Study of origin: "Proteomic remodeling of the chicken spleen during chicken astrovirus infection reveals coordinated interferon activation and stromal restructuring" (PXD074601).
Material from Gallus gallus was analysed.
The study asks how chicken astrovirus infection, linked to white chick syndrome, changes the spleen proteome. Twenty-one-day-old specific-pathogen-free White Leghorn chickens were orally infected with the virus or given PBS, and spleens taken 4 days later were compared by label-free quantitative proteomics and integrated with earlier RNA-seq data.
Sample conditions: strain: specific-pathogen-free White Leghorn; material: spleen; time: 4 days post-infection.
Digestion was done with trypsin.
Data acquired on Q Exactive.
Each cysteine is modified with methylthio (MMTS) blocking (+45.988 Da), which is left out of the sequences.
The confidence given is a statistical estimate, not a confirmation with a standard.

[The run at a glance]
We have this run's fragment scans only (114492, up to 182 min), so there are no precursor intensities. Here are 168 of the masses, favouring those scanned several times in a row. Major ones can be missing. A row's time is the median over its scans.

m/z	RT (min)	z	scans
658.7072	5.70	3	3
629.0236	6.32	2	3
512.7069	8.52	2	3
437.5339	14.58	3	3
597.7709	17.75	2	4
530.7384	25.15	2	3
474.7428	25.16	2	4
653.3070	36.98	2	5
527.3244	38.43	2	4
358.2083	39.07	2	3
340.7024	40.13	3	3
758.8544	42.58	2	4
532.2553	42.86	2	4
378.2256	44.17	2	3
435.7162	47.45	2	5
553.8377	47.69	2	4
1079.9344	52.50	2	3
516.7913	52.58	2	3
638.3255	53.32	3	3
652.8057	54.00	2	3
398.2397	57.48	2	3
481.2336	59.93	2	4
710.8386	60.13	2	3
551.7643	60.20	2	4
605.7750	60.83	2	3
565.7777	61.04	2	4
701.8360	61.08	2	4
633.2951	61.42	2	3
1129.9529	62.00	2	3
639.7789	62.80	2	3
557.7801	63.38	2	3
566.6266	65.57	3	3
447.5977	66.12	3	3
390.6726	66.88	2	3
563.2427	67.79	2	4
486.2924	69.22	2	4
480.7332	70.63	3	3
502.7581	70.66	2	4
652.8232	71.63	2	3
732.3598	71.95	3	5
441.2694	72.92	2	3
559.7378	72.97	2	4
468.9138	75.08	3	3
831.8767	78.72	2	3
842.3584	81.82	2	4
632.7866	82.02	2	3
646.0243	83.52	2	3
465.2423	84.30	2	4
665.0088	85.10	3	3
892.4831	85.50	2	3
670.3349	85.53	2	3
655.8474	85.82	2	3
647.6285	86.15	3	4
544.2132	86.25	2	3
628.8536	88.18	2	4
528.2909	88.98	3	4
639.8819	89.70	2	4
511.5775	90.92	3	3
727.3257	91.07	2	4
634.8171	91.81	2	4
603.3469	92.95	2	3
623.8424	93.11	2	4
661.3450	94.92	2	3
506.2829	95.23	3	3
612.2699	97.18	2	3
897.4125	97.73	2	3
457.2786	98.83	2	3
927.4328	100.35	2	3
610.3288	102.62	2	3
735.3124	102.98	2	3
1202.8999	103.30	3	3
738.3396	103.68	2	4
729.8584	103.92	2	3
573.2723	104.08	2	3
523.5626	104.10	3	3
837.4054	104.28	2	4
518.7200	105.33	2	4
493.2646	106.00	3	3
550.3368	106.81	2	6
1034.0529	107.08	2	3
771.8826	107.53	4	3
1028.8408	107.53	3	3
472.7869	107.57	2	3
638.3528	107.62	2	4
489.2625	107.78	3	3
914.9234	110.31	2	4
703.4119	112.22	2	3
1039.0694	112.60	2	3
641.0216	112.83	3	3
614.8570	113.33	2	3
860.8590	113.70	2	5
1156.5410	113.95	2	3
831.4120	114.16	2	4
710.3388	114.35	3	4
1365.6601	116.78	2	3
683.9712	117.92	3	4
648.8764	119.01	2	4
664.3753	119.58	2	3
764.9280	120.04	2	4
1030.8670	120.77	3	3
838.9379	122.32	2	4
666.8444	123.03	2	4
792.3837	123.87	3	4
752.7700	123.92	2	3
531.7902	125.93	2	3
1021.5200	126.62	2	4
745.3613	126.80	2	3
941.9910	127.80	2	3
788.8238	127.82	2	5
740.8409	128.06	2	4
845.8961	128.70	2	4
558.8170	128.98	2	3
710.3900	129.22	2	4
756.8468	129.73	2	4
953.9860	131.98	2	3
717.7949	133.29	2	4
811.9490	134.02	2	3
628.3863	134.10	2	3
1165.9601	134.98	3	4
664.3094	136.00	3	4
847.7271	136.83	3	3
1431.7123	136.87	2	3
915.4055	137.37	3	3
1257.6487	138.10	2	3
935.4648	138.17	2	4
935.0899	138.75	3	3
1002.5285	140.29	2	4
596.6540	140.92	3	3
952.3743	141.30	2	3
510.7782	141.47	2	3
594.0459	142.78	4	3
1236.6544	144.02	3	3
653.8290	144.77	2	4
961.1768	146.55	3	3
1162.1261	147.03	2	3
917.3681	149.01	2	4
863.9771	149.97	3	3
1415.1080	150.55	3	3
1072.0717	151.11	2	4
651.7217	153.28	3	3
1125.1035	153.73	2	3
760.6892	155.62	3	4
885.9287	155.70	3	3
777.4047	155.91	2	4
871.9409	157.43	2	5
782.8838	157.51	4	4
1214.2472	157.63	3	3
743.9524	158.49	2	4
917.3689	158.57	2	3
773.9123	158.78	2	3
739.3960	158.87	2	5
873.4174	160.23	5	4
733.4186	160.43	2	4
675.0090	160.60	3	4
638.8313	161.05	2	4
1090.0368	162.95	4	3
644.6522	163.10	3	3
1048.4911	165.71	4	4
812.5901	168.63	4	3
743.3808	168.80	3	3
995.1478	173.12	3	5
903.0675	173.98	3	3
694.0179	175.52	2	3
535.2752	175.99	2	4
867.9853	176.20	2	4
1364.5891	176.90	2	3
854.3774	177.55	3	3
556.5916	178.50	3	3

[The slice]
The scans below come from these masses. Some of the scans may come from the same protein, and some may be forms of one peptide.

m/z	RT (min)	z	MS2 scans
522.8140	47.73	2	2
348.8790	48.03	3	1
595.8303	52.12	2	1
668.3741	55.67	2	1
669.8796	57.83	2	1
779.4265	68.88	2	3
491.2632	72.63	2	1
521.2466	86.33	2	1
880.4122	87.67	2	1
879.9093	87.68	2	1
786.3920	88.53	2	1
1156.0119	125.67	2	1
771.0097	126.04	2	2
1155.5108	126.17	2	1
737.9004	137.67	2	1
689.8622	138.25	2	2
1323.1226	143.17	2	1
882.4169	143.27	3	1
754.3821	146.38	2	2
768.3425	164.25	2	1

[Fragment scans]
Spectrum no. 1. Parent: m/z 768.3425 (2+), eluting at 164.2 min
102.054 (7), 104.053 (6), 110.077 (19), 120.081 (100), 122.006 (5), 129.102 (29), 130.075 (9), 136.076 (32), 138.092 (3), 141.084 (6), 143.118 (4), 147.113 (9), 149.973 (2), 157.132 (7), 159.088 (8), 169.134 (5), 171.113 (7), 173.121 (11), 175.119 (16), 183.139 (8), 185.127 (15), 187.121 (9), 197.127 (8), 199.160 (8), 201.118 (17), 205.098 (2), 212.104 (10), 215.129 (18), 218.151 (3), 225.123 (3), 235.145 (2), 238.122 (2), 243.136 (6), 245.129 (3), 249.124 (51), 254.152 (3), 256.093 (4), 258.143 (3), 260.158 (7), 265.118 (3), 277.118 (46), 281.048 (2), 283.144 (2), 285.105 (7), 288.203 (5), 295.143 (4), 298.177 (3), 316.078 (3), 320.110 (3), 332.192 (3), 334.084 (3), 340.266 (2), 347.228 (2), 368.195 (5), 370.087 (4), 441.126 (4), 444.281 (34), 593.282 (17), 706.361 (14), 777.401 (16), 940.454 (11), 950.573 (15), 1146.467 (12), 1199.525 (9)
Match: FELGCYALCPSIK - confident, 99%
From: Argininosuccinate synthase (ASS1, Q5ZJ23)
Labelled peaks: y1 147.11, y3 347.23, y4 444.28, y5 593.28, y6 706.36, y7 777.40, y8 940.45, y10 1146.47, b2 277.12, y1-H2O 129.10, a2 249.12, int LG-CO 143.12, int AL-CO 157.13, int LG 171.11, int AL 185.13, int EL-H2O 225.12, int EL 243.14, int PSI 298.18, int LGC 320.11, int GCY 370.09, int GCYA 441.13, imm E 102.05, imm F 120.08, imm Y 136.08

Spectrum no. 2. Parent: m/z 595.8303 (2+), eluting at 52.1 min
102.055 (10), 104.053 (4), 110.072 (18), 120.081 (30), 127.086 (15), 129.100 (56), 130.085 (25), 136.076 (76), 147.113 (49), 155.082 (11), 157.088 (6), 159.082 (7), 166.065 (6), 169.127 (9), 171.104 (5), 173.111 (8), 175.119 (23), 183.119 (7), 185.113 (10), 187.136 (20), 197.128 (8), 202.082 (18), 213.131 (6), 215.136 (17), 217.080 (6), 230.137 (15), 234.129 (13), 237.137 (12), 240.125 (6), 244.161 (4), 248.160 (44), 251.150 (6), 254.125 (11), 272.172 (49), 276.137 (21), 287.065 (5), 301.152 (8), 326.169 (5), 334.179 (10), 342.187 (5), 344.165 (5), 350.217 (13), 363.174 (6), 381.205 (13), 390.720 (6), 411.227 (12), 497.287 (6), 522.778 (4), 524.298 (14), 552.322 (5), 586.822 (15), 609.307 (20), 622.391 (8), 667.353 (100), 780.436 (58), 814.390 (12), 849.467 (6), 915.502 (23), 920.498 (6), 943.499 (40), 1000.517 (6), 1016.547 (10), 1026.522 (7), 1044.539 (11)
Match: NRAPLDLYTK - confident, 99%
From: Argininosuccinate synthase (ASS1, Q5ZJ23)
Labelled peaks: y1 147.11, y2 248.16, y3 411.23, y4 524.30, y7 849.47, y8 920.50, b3 342.19, b5 552.32, b6 667.35, b6^2 334.18, b7 780.44, b7^2 390.72, b8 943.50, b9 1044.54, b9^2 522.78, y1-H2O 129.10, y1-NH3 130.09, b2-NH3 254.13, b9-H2O 1026.52, a8 915.50, a9 1016.55, parent-H2O^2 586.82, int PLD 326.17, imm Y 136.08

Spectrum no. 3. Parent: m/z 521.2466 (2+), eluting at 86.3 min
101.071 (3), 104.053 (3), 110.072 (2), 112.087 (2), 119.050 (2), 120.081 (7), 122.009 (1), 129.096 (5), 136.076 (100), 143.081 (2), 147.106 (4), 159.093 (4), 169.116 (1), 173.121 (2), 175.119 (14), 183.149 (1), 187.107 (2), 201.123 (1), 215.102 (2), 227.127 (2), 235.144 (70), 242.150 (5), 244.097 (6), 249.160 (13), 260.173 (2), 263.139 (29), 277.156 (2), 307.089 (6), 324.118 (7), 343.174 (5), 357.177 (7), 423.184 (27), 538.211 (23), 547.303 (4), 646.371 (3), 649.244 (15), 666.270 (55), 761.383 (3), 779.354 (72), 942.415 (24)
Match: VYIQDVCR - confident, 99%
From: Argininosuccinate synthase (ASS1, Q5ZJ23)
Labelled peaks: y1 175.12, y2 324.12, y3 423.18, y4 538.21, y5 666.27, y6 779.35, y7 942.42, b2 263.14, y2-NH3 307.09, y5-NH3 649.24, a2 235.14, int DV-CO 187.11, int DV 215.10, int IQ 242.15, int YI-CO 249.16, int YI 277.16, int IQD 357.18, imm Q 101.07, imm R-NH3 112.09, imm Y 136.08

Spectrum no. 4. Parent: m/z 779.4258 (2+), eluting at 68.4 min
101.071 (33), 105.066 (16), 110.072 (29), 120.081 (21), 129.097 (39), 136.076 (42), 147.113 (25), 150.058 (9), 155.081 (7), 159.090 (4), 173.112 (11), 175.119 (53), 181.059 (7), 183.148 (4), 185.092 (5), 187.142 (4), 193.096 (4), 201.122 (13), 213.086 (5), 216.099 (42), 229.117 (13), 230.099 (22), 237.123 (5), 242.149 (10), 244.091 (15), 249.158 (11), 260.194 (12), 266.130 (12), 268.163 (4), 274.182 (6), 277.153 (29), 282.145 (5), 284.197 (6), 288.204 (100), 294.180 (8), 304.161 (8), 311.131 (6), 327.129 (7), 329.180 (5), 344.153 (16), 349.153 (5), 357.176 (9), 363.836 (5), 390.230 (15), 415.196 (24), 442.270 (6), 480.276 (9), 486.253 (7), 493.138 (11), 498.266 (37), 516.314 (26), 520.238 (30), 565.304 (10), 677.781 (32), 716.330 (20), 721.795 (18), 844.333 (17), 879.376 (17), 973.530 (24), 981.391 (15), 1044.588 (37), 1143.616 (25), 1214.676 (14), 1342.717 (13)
Match: SQQAVAGTVHVSVFK - likely, 80%
From: Argininosuccinate synthase (ASS1, Q5ZJ23), if the peptide is right
Labelled peaks: y1 147.11, y2 294.18, y4 480.28, y9 973.53, y10 1044.59, y12 1214.68, y13 1342.72, b2 216.10, b3 344.15, b4 415.20, y2-NH3 277.15, b3-NH3 327.13, int AVA 242.15, int VAGT 329.18, imm Q 101.07, imm H 110.07, imm F 120.08

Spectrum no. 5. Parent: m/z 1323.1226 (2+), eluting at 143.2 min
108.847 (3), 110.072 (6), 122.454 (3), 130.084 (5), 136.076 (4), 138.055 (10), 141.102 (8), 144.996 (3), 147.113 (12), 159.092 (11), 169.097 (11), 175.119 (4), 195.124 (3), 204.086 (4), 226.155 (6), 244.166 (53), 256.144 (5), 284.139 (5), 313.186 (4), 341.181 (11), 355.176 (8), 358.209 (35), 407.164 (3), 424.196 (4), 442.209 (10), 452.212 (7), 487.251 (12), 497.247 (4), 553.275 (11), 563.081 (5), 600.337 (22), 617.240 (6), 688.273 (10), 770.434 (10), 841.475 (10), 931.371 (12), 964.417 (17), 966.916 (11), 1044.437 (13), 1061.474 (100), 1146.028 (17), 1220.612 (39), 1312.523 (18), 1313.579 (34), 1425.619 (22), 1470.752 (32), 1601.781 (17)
Match: APWSMDENLMHISYEAGILENPK - confident, 99%
From: Argininosuccinate synthase (ASS1, Q5ZJ23)
Labelled peaks: y1 147.11, y2 244.17, y3 358.21, y4 487.25, y5 600.34, y7 770.43, y8 841.48, y11 1220.61, y13 1470.75, y14 1601.78, y20^2 1146.03, b2 169.10, b3 355.18, b4 442.21, b6 688.27, b8 931.37, b9 1044.44, b11 1312.52, b12 1425.62, b17^2 966.92, y2-H2O 226.16, y3-NH3 341.18, b4-H2O 424.20, a2 141.10, int PW-CO 256.14, int PW 284.14, int PWSMD 617.24, imm H 110.07, imm Y 136.08, imm W 159.09

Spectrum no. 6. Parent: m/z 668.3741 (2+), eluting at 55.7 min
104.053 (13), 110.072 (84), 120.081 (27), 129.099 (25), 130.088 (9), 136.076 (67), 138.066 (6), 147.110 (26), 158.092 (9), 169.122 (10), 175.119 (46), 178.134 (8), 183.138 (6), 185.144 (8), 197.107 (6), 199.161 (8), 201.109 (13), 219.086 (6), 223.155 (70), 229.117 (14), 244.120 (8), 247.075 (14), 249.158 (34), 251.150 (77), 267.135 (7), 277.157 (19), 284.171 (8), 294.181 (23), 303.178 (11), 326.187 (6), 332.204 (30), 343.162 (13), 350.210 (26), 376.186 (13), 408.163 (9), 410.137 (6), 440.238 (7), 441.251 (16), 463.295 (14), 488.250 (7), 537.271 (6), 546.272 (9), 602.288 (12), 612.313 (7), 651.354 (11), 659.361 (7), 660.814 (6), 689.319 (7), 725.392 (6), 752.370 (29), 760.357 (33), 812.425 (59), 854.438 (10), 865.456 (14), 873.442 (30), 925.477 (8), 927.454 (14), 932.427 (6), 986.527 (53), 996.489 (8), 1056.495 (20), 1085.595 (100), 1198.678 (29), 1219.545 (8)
Match: HLVLIAQEEGAR - confident, 99%
From: Argininosuccinate synthase (ASS1, Q5ZJ23)
Labelled peaks: y1 175.12, y3 303.18, y6 689.32, y7 760.36, y8 873.44, y9 986.53, y10 1085.60, y11 1198.68, b2 251.15, y1-NH3 158.09, b3-H2O 332.20, a2 223.16, parent-H2O^2 659.36, imm H 110.07
Likely also present: MDYAEINVDHK/2 at m/z 667.81, with b2 247.08, y2 284.17, b3 410.14, y5 612.31, y6 725.39, y7 854.44, y8 925.48

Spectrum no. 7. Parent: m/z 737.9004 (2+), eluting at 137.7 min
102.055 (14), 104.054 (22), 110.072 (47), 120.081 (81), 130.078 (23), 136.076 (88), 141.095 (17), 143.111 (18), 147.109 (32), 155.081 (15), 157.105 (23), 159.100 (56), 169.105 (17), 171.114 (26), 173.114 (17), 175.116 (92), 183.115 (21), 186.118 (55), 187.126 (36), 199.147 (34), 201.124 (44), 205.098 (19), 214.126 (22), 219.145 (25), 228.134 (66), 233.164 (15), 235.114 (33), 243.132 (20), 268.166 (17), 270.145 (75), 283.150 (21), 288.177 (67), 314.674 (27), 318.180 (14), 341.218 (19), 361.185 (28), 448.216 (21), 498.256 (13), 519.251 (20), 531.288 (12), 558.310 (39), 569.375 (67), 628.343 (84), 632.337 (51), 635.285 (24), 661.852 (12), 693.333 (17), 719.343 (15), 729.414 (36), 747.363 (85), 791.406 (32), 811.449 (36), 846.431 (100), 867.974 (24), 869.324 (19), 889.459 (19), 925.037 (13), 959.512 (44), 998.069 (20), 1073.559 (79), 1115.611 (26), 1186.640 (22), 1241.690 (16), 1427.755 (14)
Match: SSLLNLVDLAGSER at M+1 - confident, 98%
From: Kinesin family member 15 (KIF15, A0A8V0Z5V9)
Labelled peaks: y1 175.12, y4 448.22, y5 519.25, y6 632.34, y7 747.36, y8 846.43, y9 959.51, y10 1073.56, y11 1186.64, b3-H2O 270.15, b5-NH3 498.26, int LLN 341.22, imm E 102.06

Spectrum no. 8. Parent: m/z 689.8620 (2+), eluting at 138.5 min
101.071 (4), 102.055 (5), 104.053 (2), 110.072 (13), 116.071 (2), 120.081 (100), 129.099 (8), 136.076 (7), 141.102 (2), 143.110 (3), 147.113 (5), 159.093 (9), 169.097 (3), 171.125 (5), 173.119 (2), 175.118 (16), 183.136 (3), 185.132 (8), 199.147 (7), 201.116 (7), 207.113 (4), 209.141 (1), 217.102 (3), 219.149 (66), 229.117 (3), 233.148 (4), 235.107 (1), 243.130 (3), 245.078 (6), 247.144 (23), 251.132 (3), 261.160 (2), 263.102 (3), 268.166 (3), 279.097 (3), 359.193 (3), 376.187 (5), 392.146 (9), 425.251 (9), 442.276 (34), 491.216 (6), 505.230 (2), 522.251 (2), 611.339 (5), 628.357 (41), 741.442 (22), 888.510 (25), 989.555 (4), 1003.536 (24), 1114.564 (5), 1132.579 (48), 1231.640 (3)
Match: FVEDFIWPAVR - confident, 99%
From: Argininosuccinate synthase (ASS1, Q5ZJ23)
Labelled peaks: y1 175.12, y4 442.28, y5 628.36, y6 741.44, y7 888.51, y8 1003.54, y9 1132.58, y10 1231.64, b2 247.14, b3 376.19, b4 491.22, y4-NH3 425.25, y9-H2O 1114.56, a2 219.15, int PA-CO 141.10, int PA 169.10, int VE 229.12, int DF-CO 235.11, int ED 245.08, int FI 261.16, int DF 263.10, int PAV 268.17, int EDF 392.15, int EDFI 505.23, imm E 102.06, imm F 120.08, imm W 159.09

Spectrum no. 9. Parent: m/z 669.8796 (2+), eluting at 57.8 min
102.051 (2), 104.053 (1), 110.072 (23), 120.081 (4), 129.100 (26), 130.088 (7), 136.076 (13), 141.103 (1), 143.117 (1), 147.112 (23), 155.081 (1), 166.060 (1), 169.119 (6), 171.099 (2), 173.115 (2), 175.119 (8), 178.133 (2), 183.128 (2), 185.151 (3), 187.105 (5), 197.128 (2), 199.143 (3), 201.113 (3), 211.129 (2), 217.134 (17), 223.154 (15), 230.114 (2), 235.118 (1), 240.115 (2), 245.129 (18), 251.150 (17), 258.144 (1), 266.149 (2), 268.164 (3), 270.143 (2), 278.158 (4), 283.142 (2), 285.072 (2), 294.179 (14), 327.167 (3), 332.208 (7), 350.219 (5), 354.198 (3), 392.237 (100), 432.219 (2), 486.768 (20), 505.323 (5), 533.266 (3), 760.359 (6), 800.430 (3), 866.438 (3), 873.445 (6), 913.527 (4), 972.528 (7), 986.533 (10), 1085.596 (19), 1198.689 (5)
Match: HLVLIAQEEGAR at M+3 - confident, 99%
From: Argininosuccinate synthase (ASS1, Q5ZJ23)
Labelled peaks: y1 175.12, y4 432.22, y7 760.36, y8 873.45, y9 986.53, y10 1085.60, y11 1198.69, b2 251.15, b3 350.22, b3-H2O 332.21, a2 223.15, imm H 110.07

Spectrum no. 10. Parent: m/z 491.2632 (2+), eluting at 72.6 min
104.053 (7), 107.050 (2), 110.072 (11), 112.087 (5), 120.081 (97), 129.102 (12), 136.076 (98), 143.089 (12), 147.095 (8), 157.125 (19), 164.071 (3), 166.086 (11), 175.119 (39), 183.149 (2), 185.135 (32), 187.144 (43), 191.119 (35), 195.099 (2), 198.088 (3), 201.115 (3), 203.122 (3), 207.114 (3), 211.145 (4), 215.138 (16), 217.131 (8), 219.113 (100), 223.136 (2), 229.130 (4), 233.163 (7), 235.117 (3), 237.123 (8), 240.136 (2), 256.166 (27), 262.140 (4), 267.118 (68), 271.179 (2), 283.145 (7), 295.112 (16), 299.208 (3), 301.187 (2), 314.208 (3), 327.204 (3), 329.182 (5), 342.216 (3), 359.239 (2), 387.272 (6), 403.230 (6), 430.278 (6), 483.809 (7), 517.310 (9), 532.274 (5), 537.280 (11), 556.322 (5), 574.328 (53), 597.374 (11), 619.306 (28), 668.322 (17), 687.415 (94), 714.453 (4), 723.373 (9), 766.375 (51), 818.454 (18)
Match: YMLGSALAR - confident, 99%
From: Argininosuccinate synthase (ASS1, Q5ZJ23)
Labelled peaks: y1 175.12, y3 359.24, y4 430.28, y5 517.31, y6 574.33, y7 687.42, y8 818.45, b2 295.11, y2-NH3 229.13, y3-NH3 342.22, y6-H2O 556.32, a2 267.12, int ALA 256.17, int LGSA 329.18, imm M 104.05, imm R-NH3 112.09, imm Y 136.08

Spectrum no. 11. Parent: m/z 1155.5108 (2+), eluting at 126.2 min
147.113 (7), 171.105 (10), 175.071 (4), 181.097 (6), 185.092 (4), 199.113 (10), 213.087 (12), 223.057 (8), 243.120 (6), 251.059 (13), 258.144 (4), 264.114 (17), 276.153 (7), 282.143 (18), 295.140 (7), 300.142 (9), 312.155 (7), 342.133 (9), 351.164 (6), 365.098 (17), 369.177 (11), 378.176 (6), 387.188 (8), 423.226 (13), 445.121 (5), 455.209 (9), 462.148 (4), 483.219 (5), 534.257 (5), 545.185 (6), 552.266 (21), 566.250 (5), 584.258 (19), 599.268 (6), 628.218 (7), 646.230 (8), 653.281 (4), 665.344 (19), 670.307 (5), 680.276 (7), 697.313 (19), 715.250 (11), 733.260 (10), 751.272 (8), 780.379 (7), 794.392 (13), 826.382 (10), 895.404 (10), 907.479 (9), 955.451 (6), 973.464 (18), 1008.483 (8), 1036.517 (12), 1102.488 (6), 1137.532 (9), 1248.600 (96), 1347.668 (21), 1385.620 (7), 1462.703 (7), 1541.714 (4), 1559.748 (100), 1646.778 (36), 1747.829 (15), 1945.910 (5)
Match: TCNPTTSPDVPDELEIEFEK - confident, 99%
From: Argininosuccinate synthase (ASS1, Q5ZJ23)
Labelled peaks: y1 147.11, y2 276.15, y3 423.23, y4 552.27, y5 665.34, y6 794.39, y7 907.48, y8 1036.52, y10 1248.60, y11 1347.67, y12 1462.70, y13 1559.75, y13^2 780.38, y14 1646.78, y15 1747.83, y17 1945.91, y17^2 973.46, b3 365.10, b4 462.15, b7 751.27, y2-H2O 258.14, y4-H2O 534.26, b4-NH3 445.12, b5-H2O 545.19, b6-H2O 646.23, b7-H2O 733.26, a2 223.06, int SP 185.09, int PD 213.09, int PDV 312.16, int PTTS 387.19, int PDELE 584.26, int PTTSPD 599.27, int PDVPDE 653.28

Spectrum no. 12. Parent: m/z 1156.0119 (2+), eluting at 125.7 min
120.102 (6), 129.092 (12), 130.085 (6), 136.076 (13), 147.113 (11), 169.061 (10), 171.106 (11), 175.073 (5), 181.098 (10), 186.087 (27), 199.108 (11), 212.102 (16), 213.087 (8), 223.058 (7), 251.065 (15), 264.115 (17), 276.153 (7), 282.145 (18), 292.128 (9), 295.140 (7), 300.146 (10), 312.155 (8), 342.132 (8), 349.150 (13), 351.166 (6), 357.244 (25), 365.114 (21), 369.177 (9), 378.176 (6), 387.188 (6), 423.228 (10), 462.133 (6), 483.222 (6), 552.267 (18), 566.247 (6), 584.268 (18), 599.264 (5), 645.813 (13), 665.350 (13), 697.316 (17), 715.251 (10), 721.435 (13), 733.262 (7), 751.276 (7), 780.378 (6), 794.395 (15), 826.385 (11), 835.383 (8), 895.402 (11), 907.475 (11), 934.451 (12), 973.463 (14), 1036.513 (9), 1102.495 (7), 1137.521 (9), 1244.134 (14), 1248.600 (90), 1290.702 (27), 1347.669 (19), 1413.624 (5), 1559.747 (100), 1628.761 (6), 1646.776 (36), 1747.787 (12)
Match: TCNPTTSPDVPDELEIEFEK at M+1 - confident, 99%
From: Argininosuccinate synthase (ASS1, Q5ZJ23)
Labelled peaks: y1 147.11, y2 276.15, y3 423.23, y4 552.27, y5 665.35, y6 794.40, y7 907.48, y8 1036.51, y10 1248.60, y11 1347.67, y13 1559.75, y13^2 780.38, y14 1646.78, y17^2 973.46, b7 751.28, y1-NH3 130.09, y14-H2O 1628.76, b7-H2O 733.26, a2 223.06, int PT-H2O 181.10, int PT 199.11, int NP 212.10, int PD 213.09, int PDV 312.16, int PDE 342.13, int PTTS 387.19, int PTTSPD 599.26

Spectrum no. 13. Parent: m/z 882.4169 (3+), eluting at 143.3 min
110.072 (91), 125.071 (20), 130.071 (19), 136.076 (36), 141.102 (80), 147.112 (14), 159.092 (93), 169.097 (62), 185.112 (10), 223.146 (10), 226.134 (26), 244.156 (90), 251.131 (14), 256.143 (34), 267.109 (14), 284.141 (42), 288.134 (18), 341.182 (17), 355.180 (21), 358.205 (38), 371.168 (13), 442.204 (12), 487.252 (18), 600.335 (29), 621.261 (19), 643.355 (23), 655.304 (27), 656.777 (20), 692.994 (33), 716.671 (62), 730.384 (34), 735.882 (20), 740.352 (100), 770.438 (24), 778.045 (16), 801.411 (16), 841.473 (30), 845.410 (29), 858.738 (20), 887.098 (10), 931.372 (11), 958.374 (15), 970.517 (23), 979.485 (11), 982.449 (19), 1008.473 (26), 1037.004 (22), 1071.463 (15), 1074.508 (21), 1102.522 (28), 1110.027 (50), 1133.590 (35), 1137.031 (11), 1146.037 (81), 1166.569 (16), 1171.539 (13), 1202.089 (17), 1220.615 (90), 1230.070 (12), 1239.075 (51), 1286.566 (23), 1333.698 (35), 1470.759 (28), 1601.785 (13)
The same neutral mass as scan 5, at another charge and at about the same time. Shared peaks include that scan's y4, y5, y7, y8, y11, y13, y14 and y20^2.
Match: APWSMDENLMHISYEAGILENPK - confident, 99%
From: Argininosuccinate synthase (ASS1, Q5ZJ23)
Labelled peaks: y1 147.11, y3 358.21, y4 487.25, y5 600.34, y7 770.44, y8 841.47, y9 970.52, y10 1133.59, y11 1220.62, y12 1333.70, y13 1470.76, y13^2 735.88, y14 1601.79, y14^2 801.41, y17^2 979.49, y18^2 1037.00, y19^2 1102.52, y20^2 1146.04, y21^2 1239.08, y22^3 858.74, b2 169.10, b3 355.18, b4 442.20, b8 931.37, b11^2 656.78, y3-NH3 341.18, y20-H2O^2 1137.03, y21-H2O^2 1230.07, a2 141.10, int PW-CO 256.14, int PW 284.14, imm H 110.07, imm Y 136.08, imm W 159.09

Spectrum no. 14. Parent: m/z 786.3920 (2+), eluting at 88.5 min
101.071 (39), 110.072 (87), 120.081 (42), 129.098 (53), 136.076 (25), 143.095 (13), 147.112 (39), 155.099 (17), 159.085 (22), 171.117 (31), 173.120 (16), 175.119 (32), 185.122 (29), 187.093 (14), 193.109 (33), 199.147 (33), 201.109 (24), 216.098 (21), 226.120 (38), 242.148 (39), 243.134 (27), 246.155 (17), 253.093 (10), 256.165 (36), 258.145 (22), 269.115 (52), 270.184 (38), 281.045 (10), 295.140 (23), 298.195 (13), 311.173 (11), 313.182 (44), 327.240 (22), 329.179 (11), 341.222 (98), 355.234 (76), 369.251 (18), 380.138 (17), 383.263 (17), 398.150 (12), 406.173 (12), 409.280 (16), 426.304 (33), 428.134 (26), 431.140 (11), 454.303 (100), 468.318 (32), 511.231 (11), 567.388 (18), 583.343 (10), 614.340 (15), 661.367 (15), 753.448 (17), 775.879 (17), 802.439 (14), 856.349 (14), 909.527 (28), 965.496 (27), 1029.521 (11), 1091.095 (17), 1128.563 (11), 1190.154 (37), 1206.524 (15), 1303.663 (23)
Match: HMELESELQSLQK - probable, 90%
From: Kinesin family member 15 (KIF15, A0A8V0Z5V9)
Labelled peaks: y1 147.11, y11 1303.66, b3 398.15, b4 511.23, b7 856.35, y2-NH3 258.15, b3-H2O 380.14, imm Q 101.07, imm H 110.07

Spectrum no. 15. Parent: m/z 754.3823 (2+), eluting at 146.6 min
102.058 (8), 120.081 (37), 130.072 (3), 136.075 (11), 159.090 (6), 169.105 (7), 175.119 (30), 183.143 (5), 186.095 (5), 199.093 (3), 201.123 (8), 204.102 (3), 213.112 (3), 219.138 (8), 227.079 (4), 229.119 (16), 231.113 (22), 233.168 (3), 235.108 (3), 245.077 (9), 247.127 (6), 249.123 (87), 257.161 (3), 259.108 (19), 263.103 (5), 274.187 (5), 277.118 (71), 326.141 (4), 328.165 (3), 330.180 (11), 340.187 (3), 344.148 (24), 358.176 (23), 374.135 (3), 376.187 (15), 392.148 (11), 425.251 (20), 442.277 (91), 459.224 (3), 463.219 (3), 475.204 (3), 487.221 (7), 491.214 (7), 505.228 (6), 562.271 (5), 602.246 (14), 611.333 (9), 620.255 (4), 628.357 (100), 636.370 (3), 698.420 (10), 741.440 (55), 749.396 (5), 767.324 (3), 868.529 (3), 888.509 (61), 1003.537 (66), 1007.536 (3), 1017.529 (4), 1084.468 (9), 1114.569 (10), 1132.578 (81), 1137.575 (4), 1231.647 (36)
Relative to scan 8, the neutral mass is about 129.04 Da heavier. Recurring here: scan 8's y1, y4, y5, y6, y7, y8, y9 and y10. Shifted by that mass: scan 8's b2 to 376.19 (b3 here), b3 to 505.23 (b4 here), b4 to 620.26 (b5 here).
Match: EFVEDFIWPAVR - confident, 99%
From: Argininosuccinate synthase (ASS1, Q5ZJ23)
Labelled peaks: y1 175.12, y2 274.19, y4 442.28, y5 628.36, y6 741.44, y7 888.51, y8 1003.54, y9 1132.58, y10 1231.65, b2 277.12, b3 376.19, b4 505.23, b5 620.26, b6 767.32, y2-NH3 257.16, y4-NH3 425.25, y5-NH3 611.33, y9-H2O 1114.57, b2-H2O 259.11, b3-H2O 358.18, b4-H2O 487.22, b5-H2O 602.25, a2 249.12, int VE-CO 201.12, int VE 229.12, int DF-CO 235.11, int ED 245.08, int DF 263.10, int FVED 491.21, imm F 120.08, imm W 159.09

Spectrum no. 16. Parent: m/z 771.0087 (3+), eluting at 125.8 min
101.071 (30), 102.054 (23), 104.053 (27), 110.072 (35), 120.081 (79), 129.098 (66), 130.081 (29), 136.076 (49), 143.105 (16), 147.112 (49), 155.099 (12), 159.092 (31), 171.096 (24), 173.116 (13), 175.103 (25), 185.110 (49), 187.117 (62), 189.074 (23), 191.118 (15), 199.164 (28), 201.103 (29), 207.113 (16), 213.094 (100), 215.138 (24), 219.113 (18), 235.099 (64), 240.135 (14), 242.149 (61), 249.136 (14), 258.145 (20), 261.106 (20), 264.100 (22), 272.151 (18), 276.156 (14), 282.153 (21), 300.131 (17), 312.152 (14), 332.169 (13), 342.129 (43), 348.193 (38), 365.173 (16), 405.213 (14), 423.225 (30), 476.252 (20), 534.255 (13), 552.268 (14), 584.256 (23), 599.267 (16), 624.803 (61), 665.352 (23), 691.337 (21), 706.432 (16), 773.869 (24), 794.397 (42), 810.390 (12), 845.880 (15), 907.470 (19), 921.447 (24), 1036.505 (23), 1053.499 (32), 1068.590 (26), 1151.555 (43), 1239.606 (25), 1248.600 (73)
Match: TCNPTTSPDVPDELEIEFEK at M+1 - probable, 90% / TCN[Deamidated]PTTSPDVPDELEIEFEK - unlikely, 5%
From: Argininosuccinate synthase (ASS1, Q5ZJ23)
Labelled peaks for the leading candidate: y1 147.11, y2 276.16, y3 423.23, y4 552.27, y5 665.35, y6 794.40, y7 907.47, y8 1036.51, y9 1151.56, y10 1248.60, y10^2 624.80, y2-H2O 258.15, y3-H2O 405.21, y4-H2O 534.26, int PDE 342.13, int PDELE 584.26, int PTTSPD 599.27, imm E 102.05, imm F 120.08

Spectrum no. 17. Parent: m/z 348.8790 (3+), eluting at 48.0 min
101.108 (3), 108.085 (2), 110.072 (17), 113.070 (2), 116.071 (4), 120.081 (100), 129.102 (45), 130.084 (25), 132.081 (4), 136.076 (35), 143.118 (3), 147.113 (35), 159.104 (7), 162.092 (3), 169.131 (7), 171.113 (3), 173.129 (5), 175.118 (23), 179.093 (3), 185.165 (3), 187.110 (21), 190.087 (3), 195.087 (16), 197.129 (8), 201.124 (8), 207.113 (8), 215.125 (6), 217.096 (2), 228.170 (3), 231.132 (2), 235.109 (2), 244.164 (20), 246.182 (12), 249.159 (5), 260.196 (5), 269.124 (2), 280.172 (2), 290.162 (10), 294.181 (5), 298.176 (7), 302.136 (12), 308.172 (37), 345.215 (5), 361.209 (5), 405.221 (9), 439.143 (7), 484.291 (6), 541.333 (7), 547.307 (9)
Match: HGIPVPVTPK - confident, 99%
From: Argininosuccinate synthase (ASS1, Q5ZJ23)
Labelled peaks: y1 147.11, y2 244.16, y3 345.22, y5 541.33, b2 195.09, b3 308.17, b4 405.22, y1-H2O 129.10, y1-NH3 130.08, b3-H2O 290.16, a3 280.17, int PVP 294.18, int PVT 298.18, imm K 101.11, imm H 110.07

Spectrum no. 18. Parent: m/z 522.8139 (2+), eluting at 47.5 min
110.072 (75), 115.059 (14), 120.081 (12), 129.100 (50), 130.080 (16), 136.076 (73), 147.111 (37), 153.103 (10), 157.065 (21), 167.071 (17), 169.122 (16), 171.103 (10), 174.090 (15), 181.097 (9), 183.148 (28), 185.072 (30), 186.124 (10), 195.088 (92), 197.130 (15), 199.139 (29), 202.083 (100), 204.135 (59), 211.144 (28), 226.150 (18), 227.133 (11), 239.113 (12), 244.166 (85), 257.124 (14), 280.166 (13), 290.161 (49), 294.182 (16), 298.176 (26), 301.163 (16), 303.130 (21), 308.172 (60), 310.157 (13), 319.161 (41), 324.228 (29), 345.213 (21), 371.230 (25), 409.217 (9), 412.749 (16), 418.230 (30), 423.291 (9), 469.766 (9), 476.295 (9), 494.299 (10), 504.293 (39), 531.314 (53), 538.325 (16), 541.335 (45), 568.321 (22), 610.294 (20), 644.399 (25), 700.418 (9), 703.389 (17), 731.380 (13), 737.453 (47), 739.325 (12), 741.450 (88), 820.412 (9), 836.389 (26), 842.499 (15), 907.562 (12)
Same neutral mass as scan 17, in a different charge state. Recurring here: scan 17's b2, b3, y1, y2, y3 and y5.
Match: HGIPVPVTPK - confident, 99%
From: Argininosuccinate synthase (ASS1, Q5ZJ23)
Labelled peaks: y1 147.11, y2 244.17, y3 345.21, y5 541.34, y7 737.45, y9 907.56, b2 195.09, b3 308.17, b5 504.29, b7 700.42, b3-H2O 290.16, a5 476.30, int PVT-H2O 280.17, int PVP 294.18, int PVT 298.18, int PVPVT 494.30, imm H 110.07
Likely also present: SNTPILVDGK/2 at m/z 522.29, with b2 202.08, y2 204.14, b3 303.13, y3 319.16, y4 418.23, y5 531.31, y6 644.40, y7 741.45, y8 842.50

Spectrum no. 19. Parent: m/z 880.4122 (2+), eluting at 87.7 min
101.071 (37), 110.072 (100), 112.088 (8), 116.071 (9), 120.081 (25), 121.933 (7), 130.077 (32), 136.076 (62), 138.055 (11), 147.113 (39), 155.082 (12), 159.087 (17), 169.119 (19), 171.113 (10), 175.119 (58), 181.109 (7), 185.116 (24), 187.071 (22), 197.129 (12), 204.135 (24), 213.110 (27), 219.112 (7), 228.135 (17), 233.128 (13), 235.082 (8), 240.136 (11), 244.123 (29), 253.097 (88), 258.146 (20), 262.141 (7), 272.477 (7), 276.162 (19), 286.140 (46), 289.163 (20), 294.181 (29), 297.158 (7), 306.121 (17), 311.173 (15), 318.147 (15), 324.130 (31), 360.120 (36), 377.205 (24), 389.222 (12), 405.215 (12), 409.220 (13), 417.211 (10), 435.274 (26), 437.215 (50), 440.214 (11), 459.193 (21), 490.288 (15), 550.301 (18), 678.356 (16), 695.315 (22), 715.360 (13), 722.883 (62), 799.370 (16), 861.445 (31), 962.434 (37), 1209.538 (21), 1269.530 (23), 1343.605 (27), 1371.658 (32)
Match: HDALLQCAQQDITEK at M+1 - confident, 99%
From: Kinesin family member 15 (KIF15, A0A8V0Z5V9)
Labelled peaks: y1 147.11, y3 377.21, y4 490.29, y7 861.45, y10 1209.54, b2 253.10, b3 324.13, b4 437.22, b5 550.30, b6 678.36, b11 1269.53, y2-H2O 258.15, y6-H2O 715.36, b2-H2O 235.08, b3-H2O 306.12, a4 409.22, imm Q 101.07, imm H 110.07

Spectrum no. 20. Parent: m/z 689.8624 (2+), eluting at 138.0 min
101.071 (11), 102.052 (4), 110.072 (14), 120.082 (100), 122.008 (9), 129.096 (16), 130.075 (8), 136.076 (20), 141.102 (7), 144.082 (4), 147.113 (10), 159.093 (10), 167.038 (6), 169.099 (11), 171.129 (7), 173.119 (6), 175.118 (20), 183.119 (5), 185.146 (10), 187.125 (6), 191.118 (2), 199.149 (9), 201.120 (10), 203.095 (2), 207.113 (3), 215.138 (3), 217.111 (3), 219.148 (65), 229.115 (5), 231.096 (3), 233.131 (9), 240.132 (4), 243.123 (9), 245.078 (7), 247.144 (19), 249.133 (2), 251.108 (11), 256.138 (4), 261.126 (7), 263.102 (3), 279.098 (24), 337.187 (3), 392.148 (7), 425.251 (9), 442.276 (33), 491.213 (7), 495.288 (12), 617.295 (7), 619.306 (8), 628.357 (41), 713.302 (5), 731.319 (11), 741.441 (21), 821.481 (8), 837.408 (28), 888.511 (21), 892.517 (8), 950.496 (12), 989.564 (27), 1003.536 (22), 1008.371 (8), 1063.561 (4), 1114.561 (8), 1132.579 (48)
The same precursor as scan 8. Recurring here: that scan's b4, y1, y4, y5, y6, y7, y8 and y9.
Match: FVEDFIWPAVR - confident, 99%
From: Argininosuccinate synthase (ASS1, Q5ZJ23)
Labelled peaks: y1 175.12, y4 442.28, y5 628.36, y6 741.44, y7 888.51, y8 1003.54, y9 1132.58, b2 247.14, b4 491.21, y4-NH3 425.25, y9-H2O 1114.56, a2 219.15, int PA-CO 141.10, int PA 169.10, int ED 245.08, int DF 263.10, int EDF 392.15, imm F 120.08, imm W 159.09

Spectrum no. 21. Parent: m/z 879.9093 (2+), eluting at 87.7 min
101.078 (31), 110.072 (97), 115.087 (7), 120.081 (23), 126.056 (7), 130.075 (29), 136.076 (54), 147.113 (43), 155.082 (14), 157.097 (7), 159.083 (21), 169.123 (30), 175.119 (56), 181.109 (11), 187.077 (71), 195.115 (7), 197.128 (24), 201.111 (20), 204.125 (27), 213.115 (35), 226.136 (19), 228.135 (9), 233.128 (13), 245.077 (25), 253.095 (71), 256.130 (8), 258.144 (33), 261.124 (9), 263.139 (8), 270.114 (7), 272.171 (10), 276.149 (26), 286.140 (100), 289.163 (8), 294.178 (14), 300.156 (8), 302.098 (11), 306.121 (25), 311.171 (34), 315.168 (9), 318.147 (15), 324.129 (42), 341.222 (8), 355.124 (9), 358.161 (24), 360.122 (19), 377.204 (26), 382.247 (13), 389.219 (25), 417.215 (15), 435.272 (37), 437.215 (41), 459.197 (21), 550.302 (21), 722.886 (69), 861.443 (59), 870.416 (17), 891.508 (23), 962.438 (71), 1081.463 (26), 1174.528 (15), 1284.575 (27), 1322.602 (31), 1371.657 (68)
Match: HDALLQCAQQDITEK - probable, 90%
From: Kinesin family member 15 (KIF15, A0A8V0Z5V9)
Labelled peaks: y1 147.11, y3 377.20, y7 861.44, y9 1081.46, y11 1322.60, b2 253.10, b3 324.13, b4 437.22, b5 550.30, y2-H2O 258.14, b3-H2O 306.12, int DAL 300.16, imm H 110.07

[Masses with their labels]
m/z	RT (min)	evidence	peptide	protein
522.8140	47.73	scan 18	HGIPVPVTPK	ASS1
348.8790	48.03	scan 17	HGIPVPVTPK	ASS1
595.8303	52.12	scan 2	NRAPLDLYTK	ASS1
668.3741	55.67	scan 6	HLVLIAQEEGAR	ASS1
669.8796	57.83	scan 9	HLVLIAQEEGAR at M+3	ASS1
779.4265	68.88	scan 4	SQQAVAGTVHVSVFK (uncertain)	ASS1, if the peptide is right
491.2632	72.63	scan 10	YMLGSALAR	ASS1
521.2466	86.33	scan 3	VYIQDVCR	ASS1
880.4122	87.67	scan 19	HDALLQCAQQDITEK at M+1	KIF15
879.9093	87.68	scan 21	HDALLQCAQQDITEK	KIF15
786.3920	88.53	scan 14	HMELESELQSLQK	KIF15
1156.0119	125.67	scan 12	TCNPTTSPDVPDELEIEFEK at M+1	ASS1
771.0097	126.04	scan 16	TCNPTTSPDVPDELEIEFEK at M+1	ASS1
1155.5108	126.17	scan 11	TCNPTTSPDVPDELEIEFEK	ASS1
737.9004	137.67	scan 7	SSLLNLVDLAGSER at M+1	KIF15
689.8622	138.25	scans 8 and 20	FVEDFIWPAVR	ASS1
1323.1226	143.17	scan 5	APWSMDENLMHISYEAGILENPK	ASS1
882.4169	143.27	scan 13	APWSMDENLMHISYEAGILENPK	ASS1
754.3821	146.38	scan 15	EFVEDFIWPAVR	ASS1
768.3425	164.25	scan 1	FELGCYALCPSIK	ASS1

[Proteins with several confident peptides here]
- Scans 1, 2, 3, 5, 6, 8, 9, 10, 11, 12, 13, 15, 16, 17, 18 and 20: 10 peptides of Argininosuccinate synthase (ASS1, Q5ZJ23). These scans cover residues 60-79, 88-96, 102-113, 129-141 and 168-230 of its 416 residues. Scan 4 may belong here too.
- Scans 7, 14, 19 and 21: 3 peptides of Kinesin family member 15 (KIF15, A0A8V0Z5V9). These scans cover residues 261-274, 621-633 and 1091-1105 of its 1406 residues.